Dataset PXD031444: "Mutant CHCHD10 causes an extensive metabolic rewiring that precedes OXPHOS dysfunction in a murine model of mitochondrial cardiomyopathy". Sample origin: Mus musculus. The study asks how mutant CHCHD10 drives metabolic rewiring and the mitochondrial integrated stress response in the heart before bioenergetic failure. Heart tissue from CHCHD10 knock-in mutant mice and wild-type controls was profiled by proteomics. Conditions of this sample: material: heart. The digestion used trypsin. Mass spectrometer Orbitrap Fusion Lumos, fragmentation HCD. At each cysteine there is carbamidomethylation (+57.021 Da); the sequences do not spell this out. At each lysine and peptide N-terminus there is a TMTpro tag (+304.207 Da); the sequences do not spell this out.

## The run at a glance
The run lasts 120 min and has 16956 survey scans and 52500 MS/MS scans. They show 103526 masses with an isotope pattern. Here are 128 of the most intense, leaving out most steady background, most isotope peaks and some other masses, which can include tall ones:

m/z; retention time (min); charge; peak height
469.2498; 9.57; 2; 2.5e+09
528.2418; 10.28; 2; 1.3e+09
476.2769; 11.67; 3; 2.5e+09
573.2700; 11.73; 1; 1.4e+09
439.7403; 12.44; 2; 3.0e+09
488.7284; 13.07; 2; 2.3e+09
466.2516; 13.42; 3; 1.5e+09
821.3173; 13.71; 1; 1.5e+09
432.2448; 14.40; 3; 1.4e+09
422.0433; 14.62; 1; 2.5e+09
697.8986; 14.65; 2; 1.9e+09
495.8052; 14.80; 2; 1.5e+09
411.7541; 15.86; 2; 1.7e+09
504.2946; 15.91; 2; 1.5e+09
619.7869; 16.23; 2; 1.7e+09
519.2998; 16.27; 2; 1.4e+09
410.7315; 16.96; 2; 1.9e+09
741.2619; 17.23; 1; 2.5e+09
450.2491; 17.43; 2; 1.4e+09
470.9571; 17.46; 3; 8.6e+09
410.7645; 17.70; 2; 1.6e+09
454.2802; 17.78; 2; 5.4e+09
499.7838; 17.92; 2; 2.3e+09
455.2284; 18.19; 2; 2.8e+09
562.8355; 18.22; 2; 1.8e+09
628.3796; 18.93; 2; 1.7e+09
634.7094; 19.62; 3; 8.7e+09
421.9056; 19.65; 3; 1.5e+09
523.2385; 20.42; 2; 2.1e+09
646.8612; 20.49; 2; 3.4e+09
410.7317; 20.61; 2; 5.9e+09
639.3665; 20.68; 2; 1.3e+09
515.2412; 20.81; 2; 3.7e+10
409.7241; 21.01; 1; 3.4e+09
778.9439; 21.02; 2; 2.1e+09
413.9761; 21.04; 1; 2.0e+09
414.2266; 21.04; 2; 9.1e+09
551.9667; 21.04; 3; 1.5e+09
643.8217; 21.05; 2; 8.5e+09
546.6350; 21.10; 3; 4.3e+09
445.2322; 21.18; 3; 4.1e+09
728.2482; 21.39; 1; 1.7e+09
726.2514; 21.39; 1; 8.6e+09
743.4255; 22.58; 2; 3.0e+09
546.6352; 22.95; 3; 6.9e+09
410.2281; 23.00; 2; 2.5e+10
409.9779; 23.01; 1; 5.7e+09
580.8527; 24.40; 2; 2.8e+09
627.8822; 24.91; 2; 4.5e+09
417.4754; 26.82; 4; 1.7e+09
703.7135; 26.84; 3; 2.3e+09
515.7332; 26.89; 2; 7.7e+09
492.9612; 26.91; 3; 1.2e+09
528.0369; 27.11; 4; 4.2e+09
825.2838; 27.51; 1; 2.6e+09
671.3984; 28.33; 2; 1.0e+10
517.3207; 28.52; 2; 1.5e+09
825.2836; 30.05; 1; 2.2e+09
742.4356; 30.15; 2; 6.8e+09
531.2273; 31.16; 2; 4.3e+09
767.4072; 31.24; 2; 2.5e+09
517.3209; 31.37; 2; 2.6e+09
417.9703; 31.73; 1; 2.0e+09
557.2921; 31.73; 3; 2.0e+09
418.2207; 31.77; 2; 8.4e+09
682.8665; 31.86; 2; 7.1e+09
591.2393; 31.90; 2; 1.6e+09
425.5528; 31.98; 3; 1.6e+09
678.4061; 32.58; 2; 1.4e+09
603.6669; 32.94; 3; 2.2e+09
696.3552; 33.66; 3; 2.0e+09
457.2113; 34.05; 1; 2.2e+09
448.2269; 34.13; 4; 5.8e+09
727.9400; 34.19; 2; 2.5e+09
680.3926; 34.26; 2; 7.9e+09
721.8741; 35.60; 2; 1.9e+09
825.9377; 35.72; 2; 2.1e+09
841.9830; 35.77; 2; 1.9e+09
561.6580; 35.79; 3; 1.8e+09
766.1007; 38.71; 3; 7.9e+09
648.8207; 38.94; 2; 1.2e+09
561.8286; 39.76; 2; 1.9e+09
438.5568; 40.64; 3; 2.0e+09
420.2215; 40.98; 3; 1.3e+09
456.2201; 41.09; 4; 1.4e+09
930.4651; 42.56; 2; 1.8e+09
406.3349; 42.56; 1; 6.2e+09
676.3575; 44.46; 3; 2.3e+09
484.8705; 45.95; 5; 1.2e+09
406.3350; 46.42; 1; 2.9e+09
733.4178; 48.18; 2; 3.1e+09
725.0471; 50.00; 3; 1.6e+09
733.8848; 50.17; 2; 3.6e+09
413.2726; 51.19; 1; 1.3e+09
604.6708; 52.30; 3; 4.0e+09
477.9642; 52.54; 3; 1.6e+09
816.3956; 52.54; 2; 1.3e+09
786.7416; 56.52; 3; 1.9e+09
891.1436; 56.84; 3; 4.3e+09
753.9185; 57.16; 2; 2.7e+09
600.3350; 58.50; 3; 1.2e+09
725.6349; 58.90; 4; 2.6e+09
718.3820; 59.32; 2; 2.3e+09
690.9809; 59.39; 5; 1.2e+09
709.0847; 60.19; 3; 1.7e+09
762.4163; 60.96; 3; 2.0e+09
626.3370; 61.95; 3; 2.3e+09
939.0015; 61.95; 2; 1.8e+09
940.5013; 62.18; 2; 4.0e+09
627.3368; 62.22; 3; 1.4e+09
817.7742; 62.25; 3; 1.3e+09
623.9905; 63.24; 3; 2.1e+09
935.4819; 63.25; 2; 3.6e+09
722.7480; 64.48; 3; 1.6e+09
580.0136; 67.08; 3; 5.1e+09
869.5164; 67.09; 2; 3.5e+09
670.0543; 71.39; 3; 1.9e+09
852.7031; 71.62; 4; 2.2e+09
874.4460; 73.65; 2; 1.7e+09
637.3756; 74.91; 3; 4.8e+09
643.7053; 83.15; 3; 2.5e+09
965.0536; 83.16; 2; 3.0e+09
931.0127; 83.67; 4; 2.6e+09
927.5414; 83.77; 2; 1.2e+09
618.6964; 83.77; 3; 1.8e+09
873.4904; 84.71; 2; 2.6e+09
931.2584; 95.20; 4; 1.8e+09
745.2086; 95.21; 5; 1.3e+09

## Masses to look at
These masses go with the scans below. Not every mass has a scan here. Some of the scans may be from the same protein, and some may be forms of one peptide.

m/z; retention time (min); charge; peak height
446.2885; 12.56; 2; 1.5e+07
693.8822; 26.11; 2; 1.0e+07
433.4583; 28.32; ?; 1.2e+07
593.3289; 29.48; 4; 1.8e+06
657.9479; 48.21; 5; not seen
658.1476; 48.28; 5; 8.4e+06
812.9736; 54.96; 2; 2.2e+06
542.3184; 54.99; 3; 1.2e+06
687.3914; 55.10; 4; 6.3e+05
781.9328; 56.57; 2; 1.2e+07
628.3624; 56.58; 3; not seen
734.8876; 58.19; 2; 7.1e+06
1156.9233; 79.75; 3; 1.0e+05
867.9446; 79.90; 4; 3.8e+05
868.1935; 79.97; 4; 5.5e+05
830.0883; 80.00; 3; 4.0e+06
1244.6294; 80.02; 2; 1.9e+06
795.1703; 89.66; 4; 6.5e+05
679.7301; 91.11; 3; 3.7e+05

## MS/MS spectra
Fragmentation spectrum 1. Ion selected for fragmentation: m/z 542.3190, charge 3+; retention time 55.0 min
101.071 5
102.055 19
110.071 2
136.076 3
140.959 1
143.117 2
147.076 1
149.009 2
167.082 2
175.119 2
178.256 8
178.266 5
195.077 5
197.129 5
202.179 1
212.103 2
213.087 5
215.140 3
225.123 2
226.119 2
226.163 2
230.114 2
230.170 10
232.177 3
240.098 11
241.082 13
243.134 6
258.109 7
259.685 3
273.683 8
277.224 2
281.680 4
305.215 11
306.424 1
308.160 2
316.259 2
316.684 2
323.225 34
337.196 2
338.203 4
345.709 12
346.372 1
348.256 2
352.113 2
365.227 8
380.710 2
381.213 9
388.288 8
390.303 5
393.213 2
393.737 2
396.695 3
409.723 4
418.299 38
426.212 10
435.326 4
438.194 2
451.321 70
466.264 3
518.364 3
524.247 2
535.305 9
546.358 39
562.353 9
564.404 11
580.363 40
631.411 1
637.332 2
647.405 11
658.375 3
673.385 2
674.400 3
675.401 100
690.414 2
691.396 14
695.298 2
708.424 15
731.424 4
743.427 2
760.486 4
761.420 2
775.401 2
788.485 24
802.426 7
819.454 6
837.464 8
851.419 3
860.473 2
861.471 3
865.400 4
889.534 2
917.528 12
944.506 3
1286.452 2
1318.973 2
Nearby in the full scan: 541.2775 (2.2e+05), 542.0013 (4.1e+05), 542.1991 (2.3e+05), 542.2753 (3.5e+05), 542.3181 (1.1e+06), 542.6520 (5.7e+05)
Call: LQELEQEK
Probability: 99%
Protein: LIM domain only 7 (Lmo7, A0AAQ4VMW3)
Annotation:
- 101.071: imm(Q)
- 102.055: imm(E)
- 215.140: internal-EL-CO
- 225.123: internal-EL-H2O
- 226.163: y1++
- 230.114: internal-QE-CO
- 240.098: internal-QE-H2O
- 243.134: internal-EL
- 258.109: internal-QE
- 281.680: y2-H2O++
- 305.215: tag ion
- 345.709: y3-H2O++
- 390.303: a1
- 418.299: b1
- 451.321: y1
- 518.364: a2
- 546.358: b2
- 562.353: y2-H2O
- 580.363: y2
- 647.405: a3
- 658.375: b3-NH3
- 675.401: b3
- 690.414: y3-H2O
- 691.396: y3-NH3
- 708.424: y3
- 760.486: a4
- 788.485: b4
- 819.454: y4-H2O
- 837.464: y4
- 889.534: a5
- 917.528: b5

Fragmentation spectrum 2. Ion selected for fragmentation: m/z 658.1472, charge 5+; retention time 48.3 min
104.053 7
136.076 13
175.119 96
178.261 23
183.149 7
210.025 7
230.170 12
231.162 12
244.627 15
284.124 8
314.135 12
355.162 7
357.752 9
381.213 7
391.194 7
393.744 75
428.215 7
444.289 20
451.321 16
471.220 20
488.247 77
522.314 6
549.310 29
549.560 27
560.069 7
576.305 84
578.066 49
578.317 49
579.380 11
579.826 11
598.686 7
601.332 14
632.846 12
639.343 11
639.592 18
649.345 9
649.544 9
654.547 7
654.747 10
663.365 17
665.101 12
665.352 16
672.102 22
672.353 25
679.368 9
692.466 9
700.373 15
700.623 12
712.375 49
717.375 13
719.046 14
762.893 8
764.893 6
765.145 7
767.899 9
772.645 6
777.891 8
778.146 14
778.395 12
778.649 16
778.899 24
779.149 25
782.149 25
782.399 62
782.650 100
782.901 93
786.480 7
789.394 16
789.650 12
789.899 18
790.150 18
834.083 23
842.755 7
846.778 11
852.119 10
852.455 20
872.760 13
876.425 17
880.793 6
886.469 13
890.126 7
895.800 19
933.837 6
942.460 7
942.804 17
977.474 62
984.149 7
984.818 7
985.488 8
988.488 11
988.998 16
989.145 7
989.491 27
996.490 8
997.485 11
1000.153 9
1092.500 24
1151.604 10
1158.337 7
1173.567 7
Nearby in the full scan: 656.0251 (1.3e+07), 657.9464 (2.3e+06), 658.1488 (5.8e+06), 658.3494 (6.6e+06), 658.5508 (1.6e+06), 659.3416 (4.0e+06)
Call: RPIDSYDLPKREDDTSGMLPTDR selected as M+1
Probability: 99%
Protein: LIM domain only 7 (Lmo7, A0AAQ4VMW3)
Annotation:
- 104.053: imm(M)
- 136.076: imm(Y)
- 175.119: y1
- 231.162: b1++
- 244.627: y4++
- 314.135: internal-PTD
- 391.194: y3
- 393.744: b4++
- 471.220: y4-NH3
- 488.247: y4
- 576.305: b7++
- 598.686: b10+++
- 601.332: y5
- 632.846: b8++
- 654.547: precursor-NH3^5
- 654.747: precursor-NH3^5 iso1
- 712.375: y16+++
- 786.480: b4
- 789.394: y7
- 834.083: y19+++
- 852.119: b17+++
- 852.455: b17+++ iso1
- 876.425: y8
- 895.800: b18+++
- 977.474: y9
- 1092.500: y10
- 1151.604: b7

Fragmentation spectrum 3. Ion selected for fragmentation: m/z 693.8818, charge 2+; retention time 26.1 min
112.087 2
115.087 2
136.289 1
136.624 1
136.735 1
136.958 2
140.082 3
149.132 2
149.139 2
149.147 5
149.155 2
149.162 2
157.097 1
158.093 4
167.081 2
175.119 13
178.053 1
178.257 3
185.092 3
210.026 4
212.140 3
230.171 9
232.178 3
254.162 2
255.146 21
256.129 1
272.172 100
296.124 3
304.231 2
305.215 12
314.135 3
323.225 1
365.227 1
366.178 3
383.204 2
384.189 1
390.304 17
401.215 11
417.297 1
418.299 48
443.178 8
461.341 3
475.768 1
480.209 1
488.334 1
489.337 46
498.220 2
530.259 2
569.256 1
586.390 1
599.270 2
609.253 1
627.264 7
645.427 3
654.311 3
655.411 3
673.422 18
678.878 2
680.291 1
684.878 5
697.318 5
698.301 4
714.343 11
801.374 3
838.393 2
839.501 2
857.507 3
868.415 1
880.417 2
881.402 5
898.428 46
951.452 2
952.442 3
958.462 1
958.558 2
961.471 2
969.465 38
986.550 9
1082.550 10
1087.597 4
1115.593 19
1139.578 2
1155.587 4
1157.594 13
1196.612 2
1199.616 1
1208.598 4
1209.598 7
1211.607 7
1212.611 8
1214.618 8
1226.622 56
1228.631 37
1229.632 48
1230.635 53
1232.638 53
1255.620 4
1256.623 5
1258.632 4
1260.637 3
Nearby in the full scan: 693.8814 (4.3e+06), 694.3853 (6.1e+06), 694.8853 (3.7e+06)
Call: LAPSPSEEPR
Probability: 99%
Protein: LIM domain only 7 (Lmo7, A0AAQ4VMW3)
Annotation:
- 112.087: imm(R-NH3)
- 157.097: internal-PS-CO
- 158.093: y1-NH3
- 167.081: internal-PS-H2O
- 175.119: y1
- 185.092: internal-PS
- 254.162: y2-H2O
- 255.146: y2-NH3
- 256.129: internal-APS
- 272.172: y2
- 296.124: internal-PSE-H2O
- 305.215: tag ion
- 314.135: internal-PSE
- 383.204: y3-H2O
- 384.189: y3-NH3
- 390.304: a1
- 401.215: y3
- 418.299: b1
- 443.178: internal-PSEE
- 461.341: a2
- 489.337: b2
- 498.220: internal-PSPSE
- 530.259: y4
- 586.390: b3
- 627.264: internal-PSPSEE
- 645.427: a4
- 655.411: b4-H2O
- 673.422: b4
- 684.878: precursor-H2O++
- 697.318: y6-NH3
- 714.343: y6
- 801.374: y7
- 839.501: b6-H2O
- 857.507: b6
- 880.417: y8-H2O
- 881.402: y8-NH3
- 898.428: y8
- 951.452: y9-H2O
- 952.442: y9-NH3
- 958.558: a7
- 969.465: y9
- 986.550: b7
- 1087.597: a8
- 1115.593: b8

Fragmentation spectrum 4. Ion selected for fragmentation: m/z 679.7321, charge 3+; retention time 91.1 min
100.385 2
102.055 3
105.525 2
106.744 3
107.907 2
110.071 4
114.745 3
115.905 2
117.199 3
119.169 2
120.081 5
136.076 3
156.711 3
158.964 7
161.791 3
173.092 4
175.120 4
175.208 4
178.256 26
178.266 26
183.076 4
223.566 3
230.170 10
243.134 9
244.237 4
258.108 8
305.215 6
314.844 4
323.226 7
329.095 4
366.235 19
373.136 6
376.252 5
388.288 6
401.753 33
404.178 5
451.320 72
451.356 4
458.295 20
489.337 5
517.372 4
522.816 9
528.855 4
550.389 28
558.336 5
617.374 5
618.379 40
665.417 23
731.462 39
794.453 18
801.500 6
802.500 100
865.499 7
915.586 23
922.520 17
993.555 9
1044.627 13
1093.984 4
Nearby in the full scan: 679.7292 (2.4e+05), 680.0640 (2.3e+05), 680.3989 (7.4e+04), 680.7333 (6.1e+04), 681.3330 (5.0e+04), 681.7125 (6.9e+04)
Call: ALELAIEAGAEDVK
Probability: 99%
Protein: Translational activator of cytochrome c oxidase 1 (Taco1, Q8K0Z7)
Annotation:
- 102.055: imm(E)
- 243.134: internal-LE
- 258.108: internal-EAG
- 305.215: tag ion
- 373.136: internal-GAED
- 376.252: b1
- 451.320: y1
- 489.337: b2
- 550.389: y2
- 618.379: b3
- 665.417: y3
- 731.462: b4
- 794.453: y4
- 802.500: b5
- 865.499: y5
- 915.586: b6
- 922.520: y6
- 993.555: y7
- 1044.627: b7

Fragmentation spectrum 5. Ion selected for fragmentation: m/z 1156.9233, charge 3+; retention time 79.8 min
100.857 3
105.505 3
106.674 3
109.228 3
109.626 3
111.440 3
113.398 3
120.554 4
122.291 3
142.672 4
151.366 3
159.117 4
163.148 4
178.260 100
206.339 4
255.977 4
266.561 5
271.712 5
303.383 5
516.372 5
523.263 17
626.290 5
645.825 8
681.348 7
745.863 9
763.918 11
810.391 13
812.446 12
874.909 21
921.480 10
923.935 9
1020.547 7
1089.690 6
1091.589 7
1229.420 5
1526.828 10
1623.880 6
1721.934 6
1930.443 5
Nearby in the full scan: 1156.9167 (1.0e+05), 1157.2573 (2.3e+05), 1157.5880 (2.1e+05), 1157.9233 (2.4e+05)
Call: RGGGGSGGGGTQGAEEEPPPPLQAVLVADSFNR
Probability: 90%
Protein: Translation initiation factor eIF2B subunit epsilon (Eif2b5, Q8CHW4)
Annotation:
- 523.263: y4
- 645.825: b13++
- 681.348: b14++
- 745.863: b15++
- 763.918: y14++
- 810.391: b16++
- 812.446: y15++
- 874.909: b17++
- 921.480: y8
- 1020.547: y9
- 1091.589: y10
- 1526.828: y14
- 1623.880: y15

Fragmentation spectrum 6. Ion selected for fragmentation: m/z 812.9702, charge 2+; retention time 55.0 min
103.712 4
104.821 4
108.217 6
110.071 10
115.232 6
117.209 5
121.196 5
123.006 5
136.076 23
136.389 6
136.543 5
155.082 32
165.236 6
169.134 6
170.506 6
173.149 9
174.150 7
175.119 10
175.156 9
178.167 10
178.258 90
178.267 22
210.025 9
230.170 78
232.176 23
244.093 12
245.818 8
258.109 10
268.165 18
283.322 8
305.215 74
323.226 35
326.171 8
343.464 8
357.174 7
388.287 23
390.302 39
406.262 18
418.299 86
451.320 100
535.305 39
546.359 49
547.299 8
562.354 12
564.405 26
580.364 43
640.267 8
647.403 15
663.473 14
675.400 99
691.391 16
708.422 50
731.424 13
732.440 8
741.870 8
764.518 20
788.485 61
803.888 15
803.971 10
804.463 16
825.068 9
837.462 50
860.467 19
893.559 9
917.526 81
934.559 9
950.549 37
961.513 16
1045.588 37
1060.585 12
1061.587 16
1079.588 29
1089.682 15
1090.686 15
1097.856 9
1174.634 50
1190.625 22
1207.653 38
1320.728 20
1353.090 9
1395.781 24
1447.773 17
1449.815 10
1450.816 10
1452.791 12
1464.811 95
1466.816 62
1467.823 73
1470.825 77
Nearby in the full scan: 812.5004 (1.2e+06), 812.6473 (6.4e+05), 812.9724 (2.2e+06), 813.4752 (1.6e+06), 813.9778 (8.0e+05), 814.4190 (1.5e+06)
Same neutral mass as scan 1, at another charge and at about the same time. Shared peaks include that scan's b2, b3, b4, b5, y1, y2, y3 and y4.
Call: LQELEQEK
Probability: 90%
Protein: LIM domain only 7 (Lmo7, A0AAQ4VMW3)
Annotation:
- 258.109: internal-QE
- 305.215: tag ion
- 390.302: a1
- 418.299: b1
- 451.320: y1
- 546.359: b2
- 562.354: y2-H2O
- 580.364: y2
- 647.403: a3
- 675.400: b3
- 691.391: y3-NH3
- 708.422: y3
- 788.485: b4
- 803.971: precursor-H2O++
- 804.463: precursor-NH3++
- 837.462: y4
- 917.526: b5
- 950.549: y5
- 1045.588: b6
- 1061.587: y6-H2O
- 1079.588: y6
- 1174.634: b7
- 1190.625: y7-NH3
- 1207.653: y7
Probable co-eluting peptide: TEPVETVLK (2+, m/z 812.50): b2 535.305, y2 564.405, y3 663.473, b4 731.424, y4 764.518, b5 860.467, y5 893.559, b6 961.513, b7 1060.585, y7 1089.682

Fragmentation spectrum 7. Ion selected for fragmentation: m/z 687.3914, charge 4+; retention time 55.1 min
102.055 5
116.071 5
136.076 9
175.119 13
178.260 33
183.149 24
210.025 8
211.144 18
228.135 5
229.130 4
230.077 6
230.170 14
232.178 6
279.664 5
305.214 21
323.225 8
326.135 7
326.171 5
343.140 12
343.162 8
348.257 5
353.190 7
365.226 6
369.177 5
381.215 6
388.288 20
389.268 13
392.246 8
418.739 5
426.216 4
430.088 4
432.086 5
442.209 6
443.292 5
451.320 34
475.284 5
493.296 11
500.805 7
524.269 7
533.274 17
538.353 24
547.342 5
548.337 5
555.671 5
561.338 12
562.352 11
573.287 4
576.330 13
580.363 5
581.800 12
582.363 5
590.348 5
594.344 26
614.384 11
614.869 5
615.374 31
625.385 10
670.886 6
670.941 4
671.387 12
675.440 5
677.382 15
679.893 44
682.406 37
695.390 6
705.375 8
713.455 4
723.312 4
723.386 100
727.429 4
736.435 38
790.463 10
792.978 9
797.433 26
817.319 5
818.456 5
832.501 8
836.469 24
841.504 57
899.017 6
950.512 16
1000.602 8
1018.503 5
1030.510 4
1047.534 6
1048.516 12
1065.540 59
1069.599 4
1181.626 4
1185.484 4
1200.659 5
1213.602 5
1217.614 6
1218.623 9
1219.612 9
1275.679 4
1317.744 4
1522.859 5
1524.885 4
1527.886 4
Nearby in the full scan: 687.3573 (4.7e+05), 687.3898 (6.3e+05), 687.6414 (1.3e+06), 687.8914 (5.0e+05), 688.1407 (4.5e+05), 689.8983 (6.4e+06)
Call: STTELNDPLIEKN(+0.98)GSSK
Probability: 99%
Protein: LIM domain only 7 (Lmo7, A0AAQ4VMW3)
Annotation:
- 102.055: imm(E)
- 183.149: internal-PL-CO
- 211.144: internal-PL
- 228.135: internal-LN
- 230.077: internal-ND
- 305.214: tag ion
- 326.171: internal-DPL
- 343.162: internal-LND
- 392.246: b1
- 451.320: y1
- 475.284: b2-H2O
- 493.296: b2
- 538.353: y2
- 548.337: internal-KN(+0.98)
- 561.338: y10+++
- 562.352: internal-EK
- 576.330: b3-H2O
- 594.344: b3
- 615.374: y6++
- 625.385: y3
- 670.886: y7-H2O++
- 675.440: internal-IEK
- 677.382: internal-EKN(+0.98)
- 679.893: y7++
- 682.406: y4
- 695.390: a4
- 705.375: b4-H2O
- 723.386: b4
- 727.429: y8-H2O++
- 736.435: y8++
- 790.463: internal-IEKN(+0.98)
- 792.978: y9++
- 797.433: y5
- 818.456: b5-H2O
- 832.501: y10-H2O++
- 836.469: b5
- 841.504: y10++
- 899.017: y11++
- 950.512: b6
- 1000.602: internal-PLIEKN(+0.98)
- 1047.534: b7-H2O
- 1048.516: b7-NH3
- 1065.540: b7
- 1275.679: b9

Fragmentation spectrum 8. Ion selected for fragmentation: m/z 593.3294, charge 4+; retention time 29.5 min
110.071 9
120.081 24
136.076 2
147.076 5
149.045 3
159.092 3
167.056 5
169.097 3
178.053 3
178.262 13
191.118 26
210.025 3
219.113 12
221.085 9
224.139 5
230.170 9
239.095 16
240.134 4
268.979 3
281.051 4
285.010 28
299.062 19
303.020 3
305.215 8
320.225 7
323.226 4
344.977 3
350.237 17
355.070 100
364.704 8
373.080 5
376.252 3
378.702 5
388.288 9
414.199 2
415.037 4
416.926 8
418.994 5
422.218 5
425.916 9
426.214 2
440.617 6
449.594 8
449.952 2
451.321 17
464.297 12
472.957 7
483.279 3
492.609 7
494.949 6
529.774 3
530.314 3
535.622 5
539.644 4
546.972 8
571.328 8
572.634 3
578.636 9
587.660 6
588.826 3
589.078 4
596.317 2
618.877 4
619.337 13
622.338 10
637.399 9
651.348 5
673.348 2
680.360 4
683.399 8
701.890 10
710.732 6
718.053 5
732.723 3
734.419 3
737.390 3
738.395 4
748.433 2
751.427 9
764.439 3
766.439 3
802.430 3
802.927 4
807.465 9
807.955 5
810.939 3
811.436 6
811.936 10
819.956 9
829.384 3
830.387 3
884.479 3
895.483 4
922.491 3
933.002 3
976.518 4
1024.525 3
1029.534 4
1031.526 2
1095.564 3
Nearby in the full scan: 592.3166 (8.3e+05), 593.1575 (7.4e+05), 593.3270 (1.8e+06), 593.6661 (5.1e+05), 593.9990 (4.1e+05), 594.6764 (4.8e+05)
Call: AQDHSKAEEEWK
Probability: 99%
Protein: Nuclear mitotic apparatus protein 1 (Numa1, E9Q7G0)
Annotation:
- 110.071: imm(H)
- 159.092: imm(W)
- 305.215: tag ion
- 376.252: b1
- 378.702: b4++
- 422.218: b5++
- 425.916: b6+++
- 449.594: b7+++
- 451.321: y1
- 492.609: b8+++
- 535.622: b9+++
- 578.636: b10+++
- 588.826: precursor-H2O++++
- 589.078: precursor-H2O++++ iso1
- 619.337: b3
- 637.399: y2
- 748.433: y3-H2O
- 764.439: y7++
- 766.439: y3
- 802.927: b9++
- 807.955: y8++
- 895.483: y4
- 1024.525: y5
- 1095.564: y6

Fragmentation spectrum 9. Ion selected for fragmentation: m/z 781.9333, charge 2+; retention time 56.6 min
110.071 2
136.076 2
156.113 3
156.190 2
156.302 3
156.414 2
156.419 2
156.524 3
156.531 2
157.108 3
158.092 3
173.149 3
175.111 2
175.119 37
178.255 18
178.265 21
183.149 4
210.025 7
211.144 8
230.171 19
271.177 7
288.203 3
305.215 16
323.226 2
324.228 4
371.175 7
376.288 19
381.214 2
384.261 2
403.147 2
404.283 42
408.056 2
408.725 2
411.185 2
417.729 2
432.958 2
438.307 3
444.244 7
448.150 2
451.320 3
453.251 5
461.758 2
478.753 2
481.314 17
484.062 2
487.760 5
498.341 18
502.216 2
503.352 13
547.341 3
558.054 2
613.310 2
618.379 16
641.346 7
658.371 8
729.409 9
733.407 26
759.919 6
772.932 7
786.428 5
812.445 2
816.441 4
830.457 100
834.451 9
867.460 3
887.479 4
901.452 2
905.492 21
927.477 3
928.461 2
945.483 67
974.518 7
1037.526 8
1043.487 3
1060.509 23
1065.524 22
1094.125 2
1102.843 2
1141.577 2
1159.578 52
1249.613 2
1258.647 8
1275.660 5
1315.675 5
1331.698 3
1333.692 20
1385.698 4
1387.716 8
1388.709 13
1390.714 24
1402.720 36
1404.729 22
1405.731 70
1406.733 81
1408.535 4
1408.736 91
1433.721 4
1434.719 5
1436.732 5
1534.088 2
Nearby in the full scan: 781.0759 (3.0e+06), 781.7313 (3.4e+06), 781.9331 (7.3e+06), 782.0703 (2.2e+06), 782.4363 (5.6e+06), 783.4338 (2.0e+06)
Call: VVDDTACPLLR
Probability: 99%
Protein: Choline transporter-like protein 2 (Slc44a2, Q8BY89)
Annotation:
- 157.108: y1-H2O
- 158.092: y1-NH3
- 175.119: y1
- 183.149: internal-PL-CO
- 211.144: internal-PL
- 271.177: y2-NH3
- 288.203: y2
- 305.215: tag ion
- 324.228: internal-PLL
- 371.175: internal-CPL
- 376.288: a1
- 384.261: y3-NH3
- 403.147: internal-DDTA
- 404.283: b1
- 448.150: internal-DTAC
- 481.314: y4-NH3
- 498.341: y4
- 503.352: b2
- 618.379: b3
- 641.346: y5-NH3
- 658.371: y5
- 729.409: y6
- 733.407: b4
- 772.932: precursor-H2O++
- 812.445: y7-H2O
- 816.441: b5-H2O
- 830.457: y7
- 834.451: b5
- 887.479: b6-H2O
- 905.492: b6
- 927.477: y8-H2O
- 928.461: y8-NH3
- 945.483: y8
- 1037.526: a7
- 1043.487: y9-NH3
- 1060.509: y9
- 1065.524: b7
- 1141.577: y10-H2O
- 1159.578: y10
- 1275.660: b9

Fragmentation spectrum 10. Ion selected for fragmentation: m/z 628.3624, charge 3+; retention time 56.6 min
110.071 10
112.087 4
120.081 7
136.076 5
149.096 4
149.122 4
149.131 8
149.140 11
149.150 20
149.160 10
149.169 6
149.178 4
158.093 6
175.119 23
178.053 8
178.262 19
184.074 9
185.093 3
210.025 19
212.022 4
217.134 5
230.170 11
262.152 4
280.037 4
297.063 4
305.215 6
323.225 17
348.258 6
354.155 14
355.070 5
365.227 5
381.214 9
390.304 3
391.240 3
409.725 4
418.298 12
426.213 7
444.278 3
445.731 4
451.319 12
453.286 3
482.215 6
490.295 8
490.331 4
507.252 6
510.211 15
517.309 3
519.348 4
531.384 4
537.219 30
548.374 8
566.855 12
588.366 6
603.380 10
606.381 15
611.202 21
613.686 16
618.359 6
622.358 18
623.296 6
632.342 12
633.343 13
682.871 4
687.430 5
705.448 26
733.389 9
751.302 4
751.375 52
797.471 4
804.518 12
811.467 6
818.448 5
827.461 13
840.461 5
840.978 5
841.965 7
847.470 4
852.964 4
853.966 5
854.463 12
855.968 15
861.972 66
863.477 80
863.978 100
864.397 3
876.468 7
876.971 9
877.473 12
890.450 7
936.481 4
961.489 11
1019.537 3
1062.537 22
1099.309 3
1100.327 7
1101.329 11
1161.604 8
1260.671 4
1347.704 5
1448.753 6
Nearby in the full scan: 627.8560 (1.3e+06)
Call: LTSVVTARPFGTSSR
Probability: 99%
Protein: LIM domain only 7 (Lmo7, A0AAQ4VMW3)
Annotation:
- 112.087: imm(R-NH3)
- 120.081: imm(F)
- 158.093: y1-NH3
- 175.119: y1
- 262.152: y2
- 305.215: tag ion
- 390.304: a1
- 418.298: b1
- 445.731: y8-NH3++
- 507.252: y5
- 519.348: b2
- 566.855: b8++
- 588.366: b3-H2O
- 606.381: b3
- 622.358: precursor-H2O+++
- 682.871: y13++
- 687.430: b4-H2O
- 705.448: b4
- 733.389: y14++
- 751.375: y7
- 804.518: b5
- 811.467: b13++
- 890.450: y8-NH3
- 961.489: y9-NH3
- 1062.537: y10-NH3
- 1161.604: y11-NH3
- 1260.671: y12-NH3
- 1347.704: y13-NH3
- 1448.753: y14-NH3

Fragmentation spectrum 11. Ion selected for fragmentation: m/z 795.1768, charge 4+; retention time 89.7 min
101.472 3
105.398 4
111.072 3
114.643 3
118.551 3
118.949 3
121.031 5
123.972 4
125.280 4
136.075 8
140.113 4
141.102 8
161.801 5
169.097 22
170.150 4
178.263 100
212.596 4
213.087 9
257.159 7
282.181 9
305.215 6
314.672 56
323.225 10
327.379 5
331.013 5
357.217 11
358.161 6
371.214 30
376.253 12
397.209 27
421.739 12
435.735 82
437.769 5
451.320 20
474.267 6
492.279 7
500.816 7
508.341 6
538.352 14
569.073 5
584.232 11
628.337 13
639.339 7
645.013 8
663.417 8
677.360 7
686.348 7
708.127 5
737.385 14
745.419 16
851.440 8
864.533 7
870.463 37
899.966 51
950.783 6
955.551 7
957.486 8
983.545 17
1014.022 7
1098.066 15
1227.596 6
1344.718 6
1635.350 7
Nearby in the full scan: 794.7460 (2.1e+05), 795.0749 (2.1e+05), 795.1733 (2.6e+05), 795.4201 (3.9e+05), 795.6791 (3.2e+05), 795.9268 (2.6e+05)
Call: AHDLELPALDPDLENDDFFVRK
Probability: 99%
Protein: LIM domain only 7 (Lmo7, A0AAQ4VMW3)
Annotation:
- 141.102: internal-PA-CO
- 169.097: internal-PA
- 213.087: internal-DP
- 257.159: b2++
- 282.181: internal-LPA
- 305.215: tag ion
- 314.672: b3++
- 358.161: internal-DLE
- 371.214: b4++
- 376.253: b1
- 397.209: internal-PALD
- 435.735: b5++
- 451.320: y1
- 492.279: b6++
- 500.816: y5++
- 628.337: b3
- 737.385: y9++
- 851.440: y11++
- 870.463: b5
- 899.966: y12++
- 955.551: a6
- 957.486: y13++
- 983.545: b6
- 1014.022: y14++
- 1098.066: y16++
- 1227.596: b19-H2O++
- 1344.718: y8

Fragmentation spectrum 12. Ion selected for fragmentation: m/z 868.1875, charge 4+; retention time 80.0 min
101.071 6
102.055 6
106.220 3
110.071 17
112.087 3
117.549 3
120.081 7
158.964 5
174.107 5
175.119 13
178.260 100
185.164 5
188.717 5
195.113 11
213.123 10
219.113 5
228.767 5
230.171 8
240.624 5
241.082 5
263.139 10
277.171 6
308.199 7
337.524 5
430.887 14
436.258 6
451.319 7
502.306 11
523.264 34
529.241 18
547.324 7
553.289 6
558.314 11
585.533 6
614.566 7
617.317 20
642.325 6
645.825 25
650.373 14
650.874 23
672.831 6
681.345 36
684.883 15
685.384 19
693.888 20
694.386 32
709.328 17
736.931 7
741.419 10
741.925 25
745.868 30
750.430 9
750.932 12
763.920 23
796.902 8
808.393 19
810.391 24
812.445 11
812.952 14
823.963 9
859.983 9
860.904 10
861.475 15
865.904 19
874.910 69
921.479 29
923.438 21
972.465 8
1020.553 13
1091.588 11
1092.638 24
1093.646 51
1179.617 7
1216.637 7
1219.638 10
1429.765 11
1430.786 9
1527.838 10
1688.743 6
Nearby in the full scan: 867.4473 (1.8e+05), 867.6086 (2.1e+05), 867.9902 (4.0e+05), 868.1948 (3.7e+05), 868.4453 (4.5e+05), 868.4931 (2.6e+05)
Call: RGGGGSGGGGTQGAEEEPPPPLQAVLVADSFNR selected as M+1
Probability: 55%
Next best: RGGGGSGGGGTQGAEEEPPPPLQ(+0.98)AVLVADSFNR 15%
Deamidation and a 13C precursor both add about 1 Da.
Protein: Translation initiation factor eIF2B subunit epsilon (Eif2b5, Q8CHW4), if the peptide is right
Annotation under the best match:
- 101.071: imm(Q)
- 102.055: imm(E)
- 112.087: imm(R-NH3)
- 120.081: imm(F)
- 175.119: y1
- 308.199: internal-PPL
- 436.258: internal-PPLQ
- 502.306: internal-PPPPL
- 523.264: y4
- 553.289: b11++
- 617.317: b12++
- 645.825: b13++
- 672.831: b14-NH3++
- 681.345: b14++
- 709.328: y6
- 745.868: b15++
- 763.920: y14++
- 808.393: y7
- 810.391: b16++
- 812.445: y15++
- 812.952: y15++ iso1
- 865.904: b17-H2O++
- 874.910: b17++
- 921.479: y8
- 923.438: b18++
- 1020.553: y9
- 1091.588: y10
- 1219.638: y11
- 1429.765: y13

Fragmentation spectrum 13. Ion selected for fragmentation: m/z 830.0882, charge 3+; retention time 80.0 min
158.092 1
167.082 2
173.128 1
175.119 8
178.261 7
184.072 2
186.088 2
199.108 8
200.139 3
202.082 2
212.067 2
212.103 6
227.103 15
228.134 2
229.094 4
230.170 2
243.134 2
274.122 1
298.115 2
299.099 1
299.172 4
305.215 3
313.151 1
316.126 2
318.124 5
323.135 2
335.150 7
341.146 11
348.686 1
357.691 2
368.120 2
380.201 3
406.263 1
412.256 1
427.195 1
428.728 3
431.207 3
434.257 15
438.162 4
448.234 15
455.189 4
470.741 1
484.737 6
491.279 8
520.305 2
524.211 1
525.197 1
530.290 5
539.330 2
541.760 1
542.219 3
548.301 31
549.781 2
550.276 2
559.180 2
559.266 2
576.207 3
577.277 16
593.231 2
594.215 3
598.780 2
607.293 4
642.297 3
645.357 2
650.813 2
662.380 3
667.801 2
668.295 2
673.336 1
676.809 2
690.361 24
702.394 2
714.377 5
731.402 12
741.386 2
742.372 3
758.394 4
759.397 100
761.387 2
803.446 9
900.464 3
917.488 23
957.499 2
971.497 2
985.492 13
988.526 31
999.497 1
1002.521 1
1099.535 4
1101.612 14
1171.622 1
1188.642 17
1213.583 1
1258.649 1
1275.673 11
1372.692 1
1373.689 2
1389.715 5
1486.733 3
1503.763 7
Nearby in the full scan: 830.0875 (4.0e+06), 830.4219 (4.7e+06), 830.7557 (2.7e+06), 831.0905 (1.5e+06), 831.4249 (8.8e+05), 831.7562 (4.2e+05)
Call: EGGPNPENNSSLANILELCR
Probability: 99%
Protein: Translational activator of cytochrome c oxidase 1 (Taco1, Q8K0Z7)
Annotation:
- 158.092: y1-NH3
- 175.119: y1
- 184.072: internal-NS-H2O
- 186.088: internal-AN
- 199.108: internal-PE-CO
- 200.139: internal-NI-CO
- 202.082: internal-NS
- 212.103: internal-PN
- 227.103: internal-PE
- 228.134: internal-NI
- 229.094: internal-NN
- 243.134: internal-LE
- 274.122: internal-LC
- 298.115: internal-NNS-H2O
- 299.172: internal-LAN
- 305.215: tag ion
- 316.126: internal-NNS
- 318.124: y2-NH3
- 323.135: internal-NPE-H2O
- 335.150: y2
- 341.146: internal-NPE
- 406.263: a1
- 412.256: internal-LANI
- 431.207: y3-NH3
- 434.257: b1
- 448.234: y3
- 455.189: internal-NPEN
- 491.279: b2
- 520.305: a3
- 530.290: b3-H2O
- 542.219: internal-PENNS
- 548.301: b3
- 559.266: y4-H2O
- 577.277: y4
- 645.357: b4
- 673.336: y5-NH3
- 690.361: y5
- 731.402: a5
- 741.386: b5-H2O
- 742.372: b5-NH3
- 759.397: b5
- 803.446: y6
- 900.464: y7-NH3
- 917.488: y7
- 957.499: a7
- 971.497: y8-NH3
- 985.492: b7
- 988.526: y8
- 999.497: y18++
- 1099.535: b8
- 1101.612: y9
- 1171.622: y10-NH3
- 1188.642: y10
- 1213.583: b9
- 1258.649: y11-NH3
- 1275.673: y11
- 1372.692: y12-NH3
- 1373.689: y12-NH3 iso1
- 1389.715: y12
- 1486.733: y13-NH3
- 1503.763: y13

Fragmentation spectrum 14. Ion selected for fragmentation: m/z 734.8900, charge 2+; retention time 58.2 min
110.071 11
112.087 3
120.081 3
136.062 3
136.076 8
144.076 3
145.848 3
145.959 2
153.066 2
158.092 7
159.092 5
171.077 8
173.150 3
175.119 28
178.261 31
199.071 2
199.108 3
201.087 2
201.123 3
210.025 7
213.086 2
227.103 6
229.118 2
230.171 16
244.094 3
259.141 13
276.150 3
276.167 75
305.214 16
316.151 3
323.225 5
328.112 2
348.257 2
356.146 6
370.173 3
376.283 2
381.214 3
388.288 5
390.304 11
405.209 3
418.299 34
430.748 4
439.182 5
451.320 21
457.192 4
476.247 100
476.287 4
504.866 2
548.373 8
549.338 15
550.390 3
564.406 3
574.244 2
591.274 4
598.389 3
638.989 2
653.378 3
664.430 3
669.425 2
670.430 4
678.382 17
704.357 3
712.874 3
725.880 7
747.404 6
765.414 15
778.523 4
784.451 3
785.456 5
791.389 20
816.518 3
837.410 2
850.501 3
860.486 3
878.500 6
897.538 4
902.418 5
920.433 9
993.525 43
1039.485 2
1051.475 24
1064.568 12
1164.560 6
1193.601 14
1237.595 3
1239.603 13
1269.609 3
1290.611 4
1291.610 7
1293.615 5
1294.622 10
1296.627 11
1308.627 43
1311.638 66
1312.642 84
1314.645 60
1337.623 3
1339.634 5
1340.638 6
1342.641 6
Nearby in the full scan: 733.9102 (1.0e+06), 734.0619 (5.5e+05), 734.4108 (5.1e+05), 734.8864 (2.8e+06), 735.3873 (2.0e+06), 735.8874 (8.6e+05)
Call: LMESLDAETR
Probability: 99%
Protein: Mitochondrial intermediate peptidase (Mipep, A6H611)
Annotation:
- 112.087: imm(R-NH3)
- 158.092: y1-NH3
- 175.119: y1
- 201.087: internal-AE
- 201.123: internal-SL
- 229.118: internal-LD
- 259.141: y2-NH3
- 276.167: y2
- 305.214: tag ion
- 316.151: internal-SLD
- 390.304: a1
- 405.209: y3
- 418.299: b1
- 476.247: y4
- 549.338: b2
- 574.244: y5-NH3
- 591.274: y5
- 678.382: b3
- 704.357: y6
- 725.880: precursor-H2O++
- 747.404: b4-H2O
- 765.414: b4
- 791.389: y7
- 850.501: a5
- 860.486: b5-H2O
- 878.500: b5
- 902.418: y8-H2O
- 920.433: y8
- 993.525: b6
- 1051.475: y9
- 1064.568: b7
- 1193.601: b8

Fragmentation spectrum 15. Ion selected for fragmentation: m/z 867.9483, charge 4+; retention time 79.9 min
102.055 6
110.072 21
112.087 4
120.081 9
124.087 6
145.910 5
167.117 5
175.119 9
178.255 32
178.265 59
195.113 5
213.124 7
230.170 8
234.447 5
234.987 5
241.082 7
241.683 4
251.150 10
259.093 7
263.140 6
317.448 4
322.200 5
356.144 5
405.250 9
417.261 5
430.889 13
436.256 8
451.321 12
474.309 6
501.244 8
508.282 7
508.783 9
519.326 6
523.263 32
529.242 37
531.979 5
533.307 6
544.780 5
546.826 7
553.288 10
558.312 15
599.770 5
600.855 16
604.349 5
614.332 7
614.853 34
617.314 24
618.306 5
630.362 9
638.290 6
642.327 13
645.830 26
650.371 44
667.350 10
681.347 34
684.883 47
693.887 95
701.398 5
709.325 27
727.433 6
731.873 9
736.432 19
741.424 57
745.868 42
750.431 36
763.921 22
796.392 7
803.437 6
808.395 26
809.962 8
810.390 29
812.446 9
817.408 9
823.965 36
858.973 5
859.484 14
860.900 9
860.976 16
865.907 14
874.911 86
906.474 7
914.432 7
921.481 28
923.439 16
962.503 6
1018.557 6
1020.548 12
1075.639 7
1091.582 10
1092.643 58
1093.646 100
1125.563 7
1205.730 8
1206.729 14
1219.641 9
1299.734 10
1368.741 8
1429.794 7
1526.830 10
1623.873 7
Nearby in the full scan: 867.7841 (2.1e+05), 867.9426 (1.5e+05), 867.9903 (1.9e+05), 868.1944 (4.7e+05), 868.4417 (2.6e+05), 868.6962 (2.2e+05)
The same neutral mass as scan 5, in a different charge state and at about the same time. Recurring here: scan 5's y4, y8, y9, y10, y14, y14++, y15 and y15++.
Call: RGGGGSGGGGTQGAEEEPPPPLQAVLVADSFNR
Probability: 90%
Protein: Translation initiation factor eIF2B subunit epsilon (Eif2b5, Q8CHW4)
Annotation:
- 102.055: imm(E)
- 112.087: imm(R-NH3)
- 120.081: imm(F)
- 175.119: y1
- 356.144: internal-EEP
- 405.250: internal-PPPL
- 436.256: internal-PPLQ
- 523.263: y4
- 533.307: internal-PPPLQ
- 553.288: b11++
- 604.349: internal-PPPLQA
- 617.314: b12++
- 630.362: internal-PPPPLQ
- 638.290: y5
- 645.830: b13++
- 681.347: b14++
- 709.325: y6
- 745.868: b15++
- 763.921: y14++
- 803.437: y15-H2O++
- 808.395: y7
- 810.390: b16++
- 812.446: y15++
- 860.976: y16++
- 865.907: b17-H2O++
- 874.911: b17++
- 914.432: b18-H2O++
- 921.481: y8
- 923.439: b18++
- 1020.548: y9
- 1091.582: y10
- 1125.563: b22++
- 1219.641: y11
- 1429.794: y13
- 1526.830: y14
- 1623.873: y15

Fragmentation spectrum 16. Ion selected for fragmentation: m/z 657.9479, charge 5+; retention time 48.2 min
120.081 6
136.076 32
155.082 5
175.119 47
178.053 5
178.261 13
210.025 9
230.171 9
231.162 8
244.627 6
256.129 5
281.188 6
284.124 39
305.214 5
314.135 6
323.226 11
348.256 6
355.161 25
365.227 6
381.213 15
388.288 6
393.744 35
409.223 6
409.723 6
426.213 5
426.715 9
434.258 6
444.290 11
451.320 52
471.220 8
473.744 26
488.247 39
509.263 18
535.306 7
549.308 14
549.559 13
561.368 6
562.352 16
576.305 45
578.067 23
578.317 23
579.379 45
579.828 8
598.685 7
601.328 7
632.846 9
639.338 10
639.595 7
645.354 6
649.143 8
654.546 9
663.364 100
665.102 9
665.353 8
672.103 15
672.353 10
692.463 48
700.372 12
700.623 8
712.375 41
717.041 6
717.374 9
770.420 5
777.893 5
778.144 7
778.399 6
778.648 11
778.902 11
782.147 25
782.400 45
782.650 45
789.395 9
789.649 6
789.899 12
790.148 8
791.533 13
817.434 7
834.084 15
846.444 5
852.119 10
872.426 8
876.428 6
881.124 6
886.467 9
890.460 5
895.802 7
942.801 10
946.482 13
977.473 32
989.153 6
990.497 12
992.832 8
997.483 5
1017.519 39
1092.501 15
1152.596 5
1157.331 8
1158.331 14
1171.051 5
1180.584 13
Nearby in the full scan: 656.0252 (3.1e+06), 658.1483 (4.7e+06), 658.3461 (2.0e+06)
Call: RPIDSYDLPKREDDTSGMLPTDR
Probability: 99%
Protein: LIM domain only 7 (Lmo7, A0AAQ4VMW3)
Annotation:
- 136.076: imm(Y)
- 175.119: y1
- 231.162: b1++
- 244.627: y4++
- 305.214: tag ion
- 314.135: internal-PTD
- 393.744: b4++
- 471.220: y4-NH3
- 488.247: y4
- 576.305: b7++
- 598.685: b10+++
- 601.328: y5
- 632.846: b8++
- 654.546: precursor-NH3^5
- 712.375: y16+++
- 770.420: b14+++
- 789.395: y7
- 834.084: y19+++
- 852.119: b17+++
- 872.426: y20+++
- 876.428: y8
- 895.802: b18+++
- 977.473: y9
- 1092.501: y10

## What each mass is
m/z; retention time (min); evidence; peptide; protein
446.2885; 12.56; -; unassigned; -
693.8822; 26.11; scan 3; LAPSPSEEPR; Lmo7
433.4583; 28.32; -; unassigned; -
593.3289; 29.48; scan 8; AQDHSKAEEEWK; Numa1
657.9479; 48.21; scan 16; RPIDSYDLPKREDDTSGMLPTDR; Lmo7
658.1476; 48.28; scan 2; RPIDSYDLPKREDDTSGMLPTDR selected as M+1; Lmo7
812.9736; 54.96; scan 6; LQELEQEK; Lmo7
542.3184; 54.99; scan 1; LQELEQEK; Lmo7
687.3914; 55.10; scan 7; STTELNDPLIEKN(+0.98)GSSK; Lmo7
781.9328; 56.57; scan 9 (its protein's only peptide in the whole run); VVDDTACPLLR; Slc44a2 (rests on one peptide)
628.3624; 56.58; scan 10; LTSVVTARPFGTSSR; Lmo7
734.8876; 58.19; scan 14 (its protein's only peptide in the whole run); LMESLDAETR; Mipep (rests on one peptide)
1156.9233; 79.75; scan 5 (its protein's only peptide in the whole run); RGGGGSGGGGTQGAEEEPPPPLQAVLVADSFNR; Eif2b5 (rests on one peptide)
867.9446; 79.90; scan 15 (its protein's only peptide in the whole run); RGGGGSGGGGTQGAEEEPPPPLQAVLVADSFNR; Eif2b5 (rests on one peptide)
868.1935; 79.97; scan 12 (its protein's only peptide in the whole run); RGGGGSGGGGTQGAEEEPPPPLQAVLVADSFNR selected as M+1 (uncertain); Eif2b5, if the peptide is right (rests on one peptide)
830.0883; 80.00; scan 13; EGGPNPENNSSLANILELCR; Taco1
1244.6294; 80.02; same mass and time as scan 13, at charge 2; EGGPNPENNSSLANILELCR; Taco1
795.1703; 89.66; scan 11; AHDLELPALDPDLENDDFFVRK; Lmo7
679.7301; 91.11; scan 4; ALELAIEAGAEDVK; Taco1

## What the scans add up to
- Scans 1, 2, 3, 6, 7, 10, 11 and 16: 6 peptides of LIM domain only 7 (Lmo7, A0AAQ4VMW3). These scans cover residues 446-467, 819-828, 903-917, 1346-1353, 1433-1455 and 1460-1476 of its 1713 residues.
- Scans 4 and 13: 2 peptides of Translational activator of cytochrome c oxidase 1 (Taco1, Q8K0Z7). These scans cover residues 91-110 and 203-216 of its 294 residues.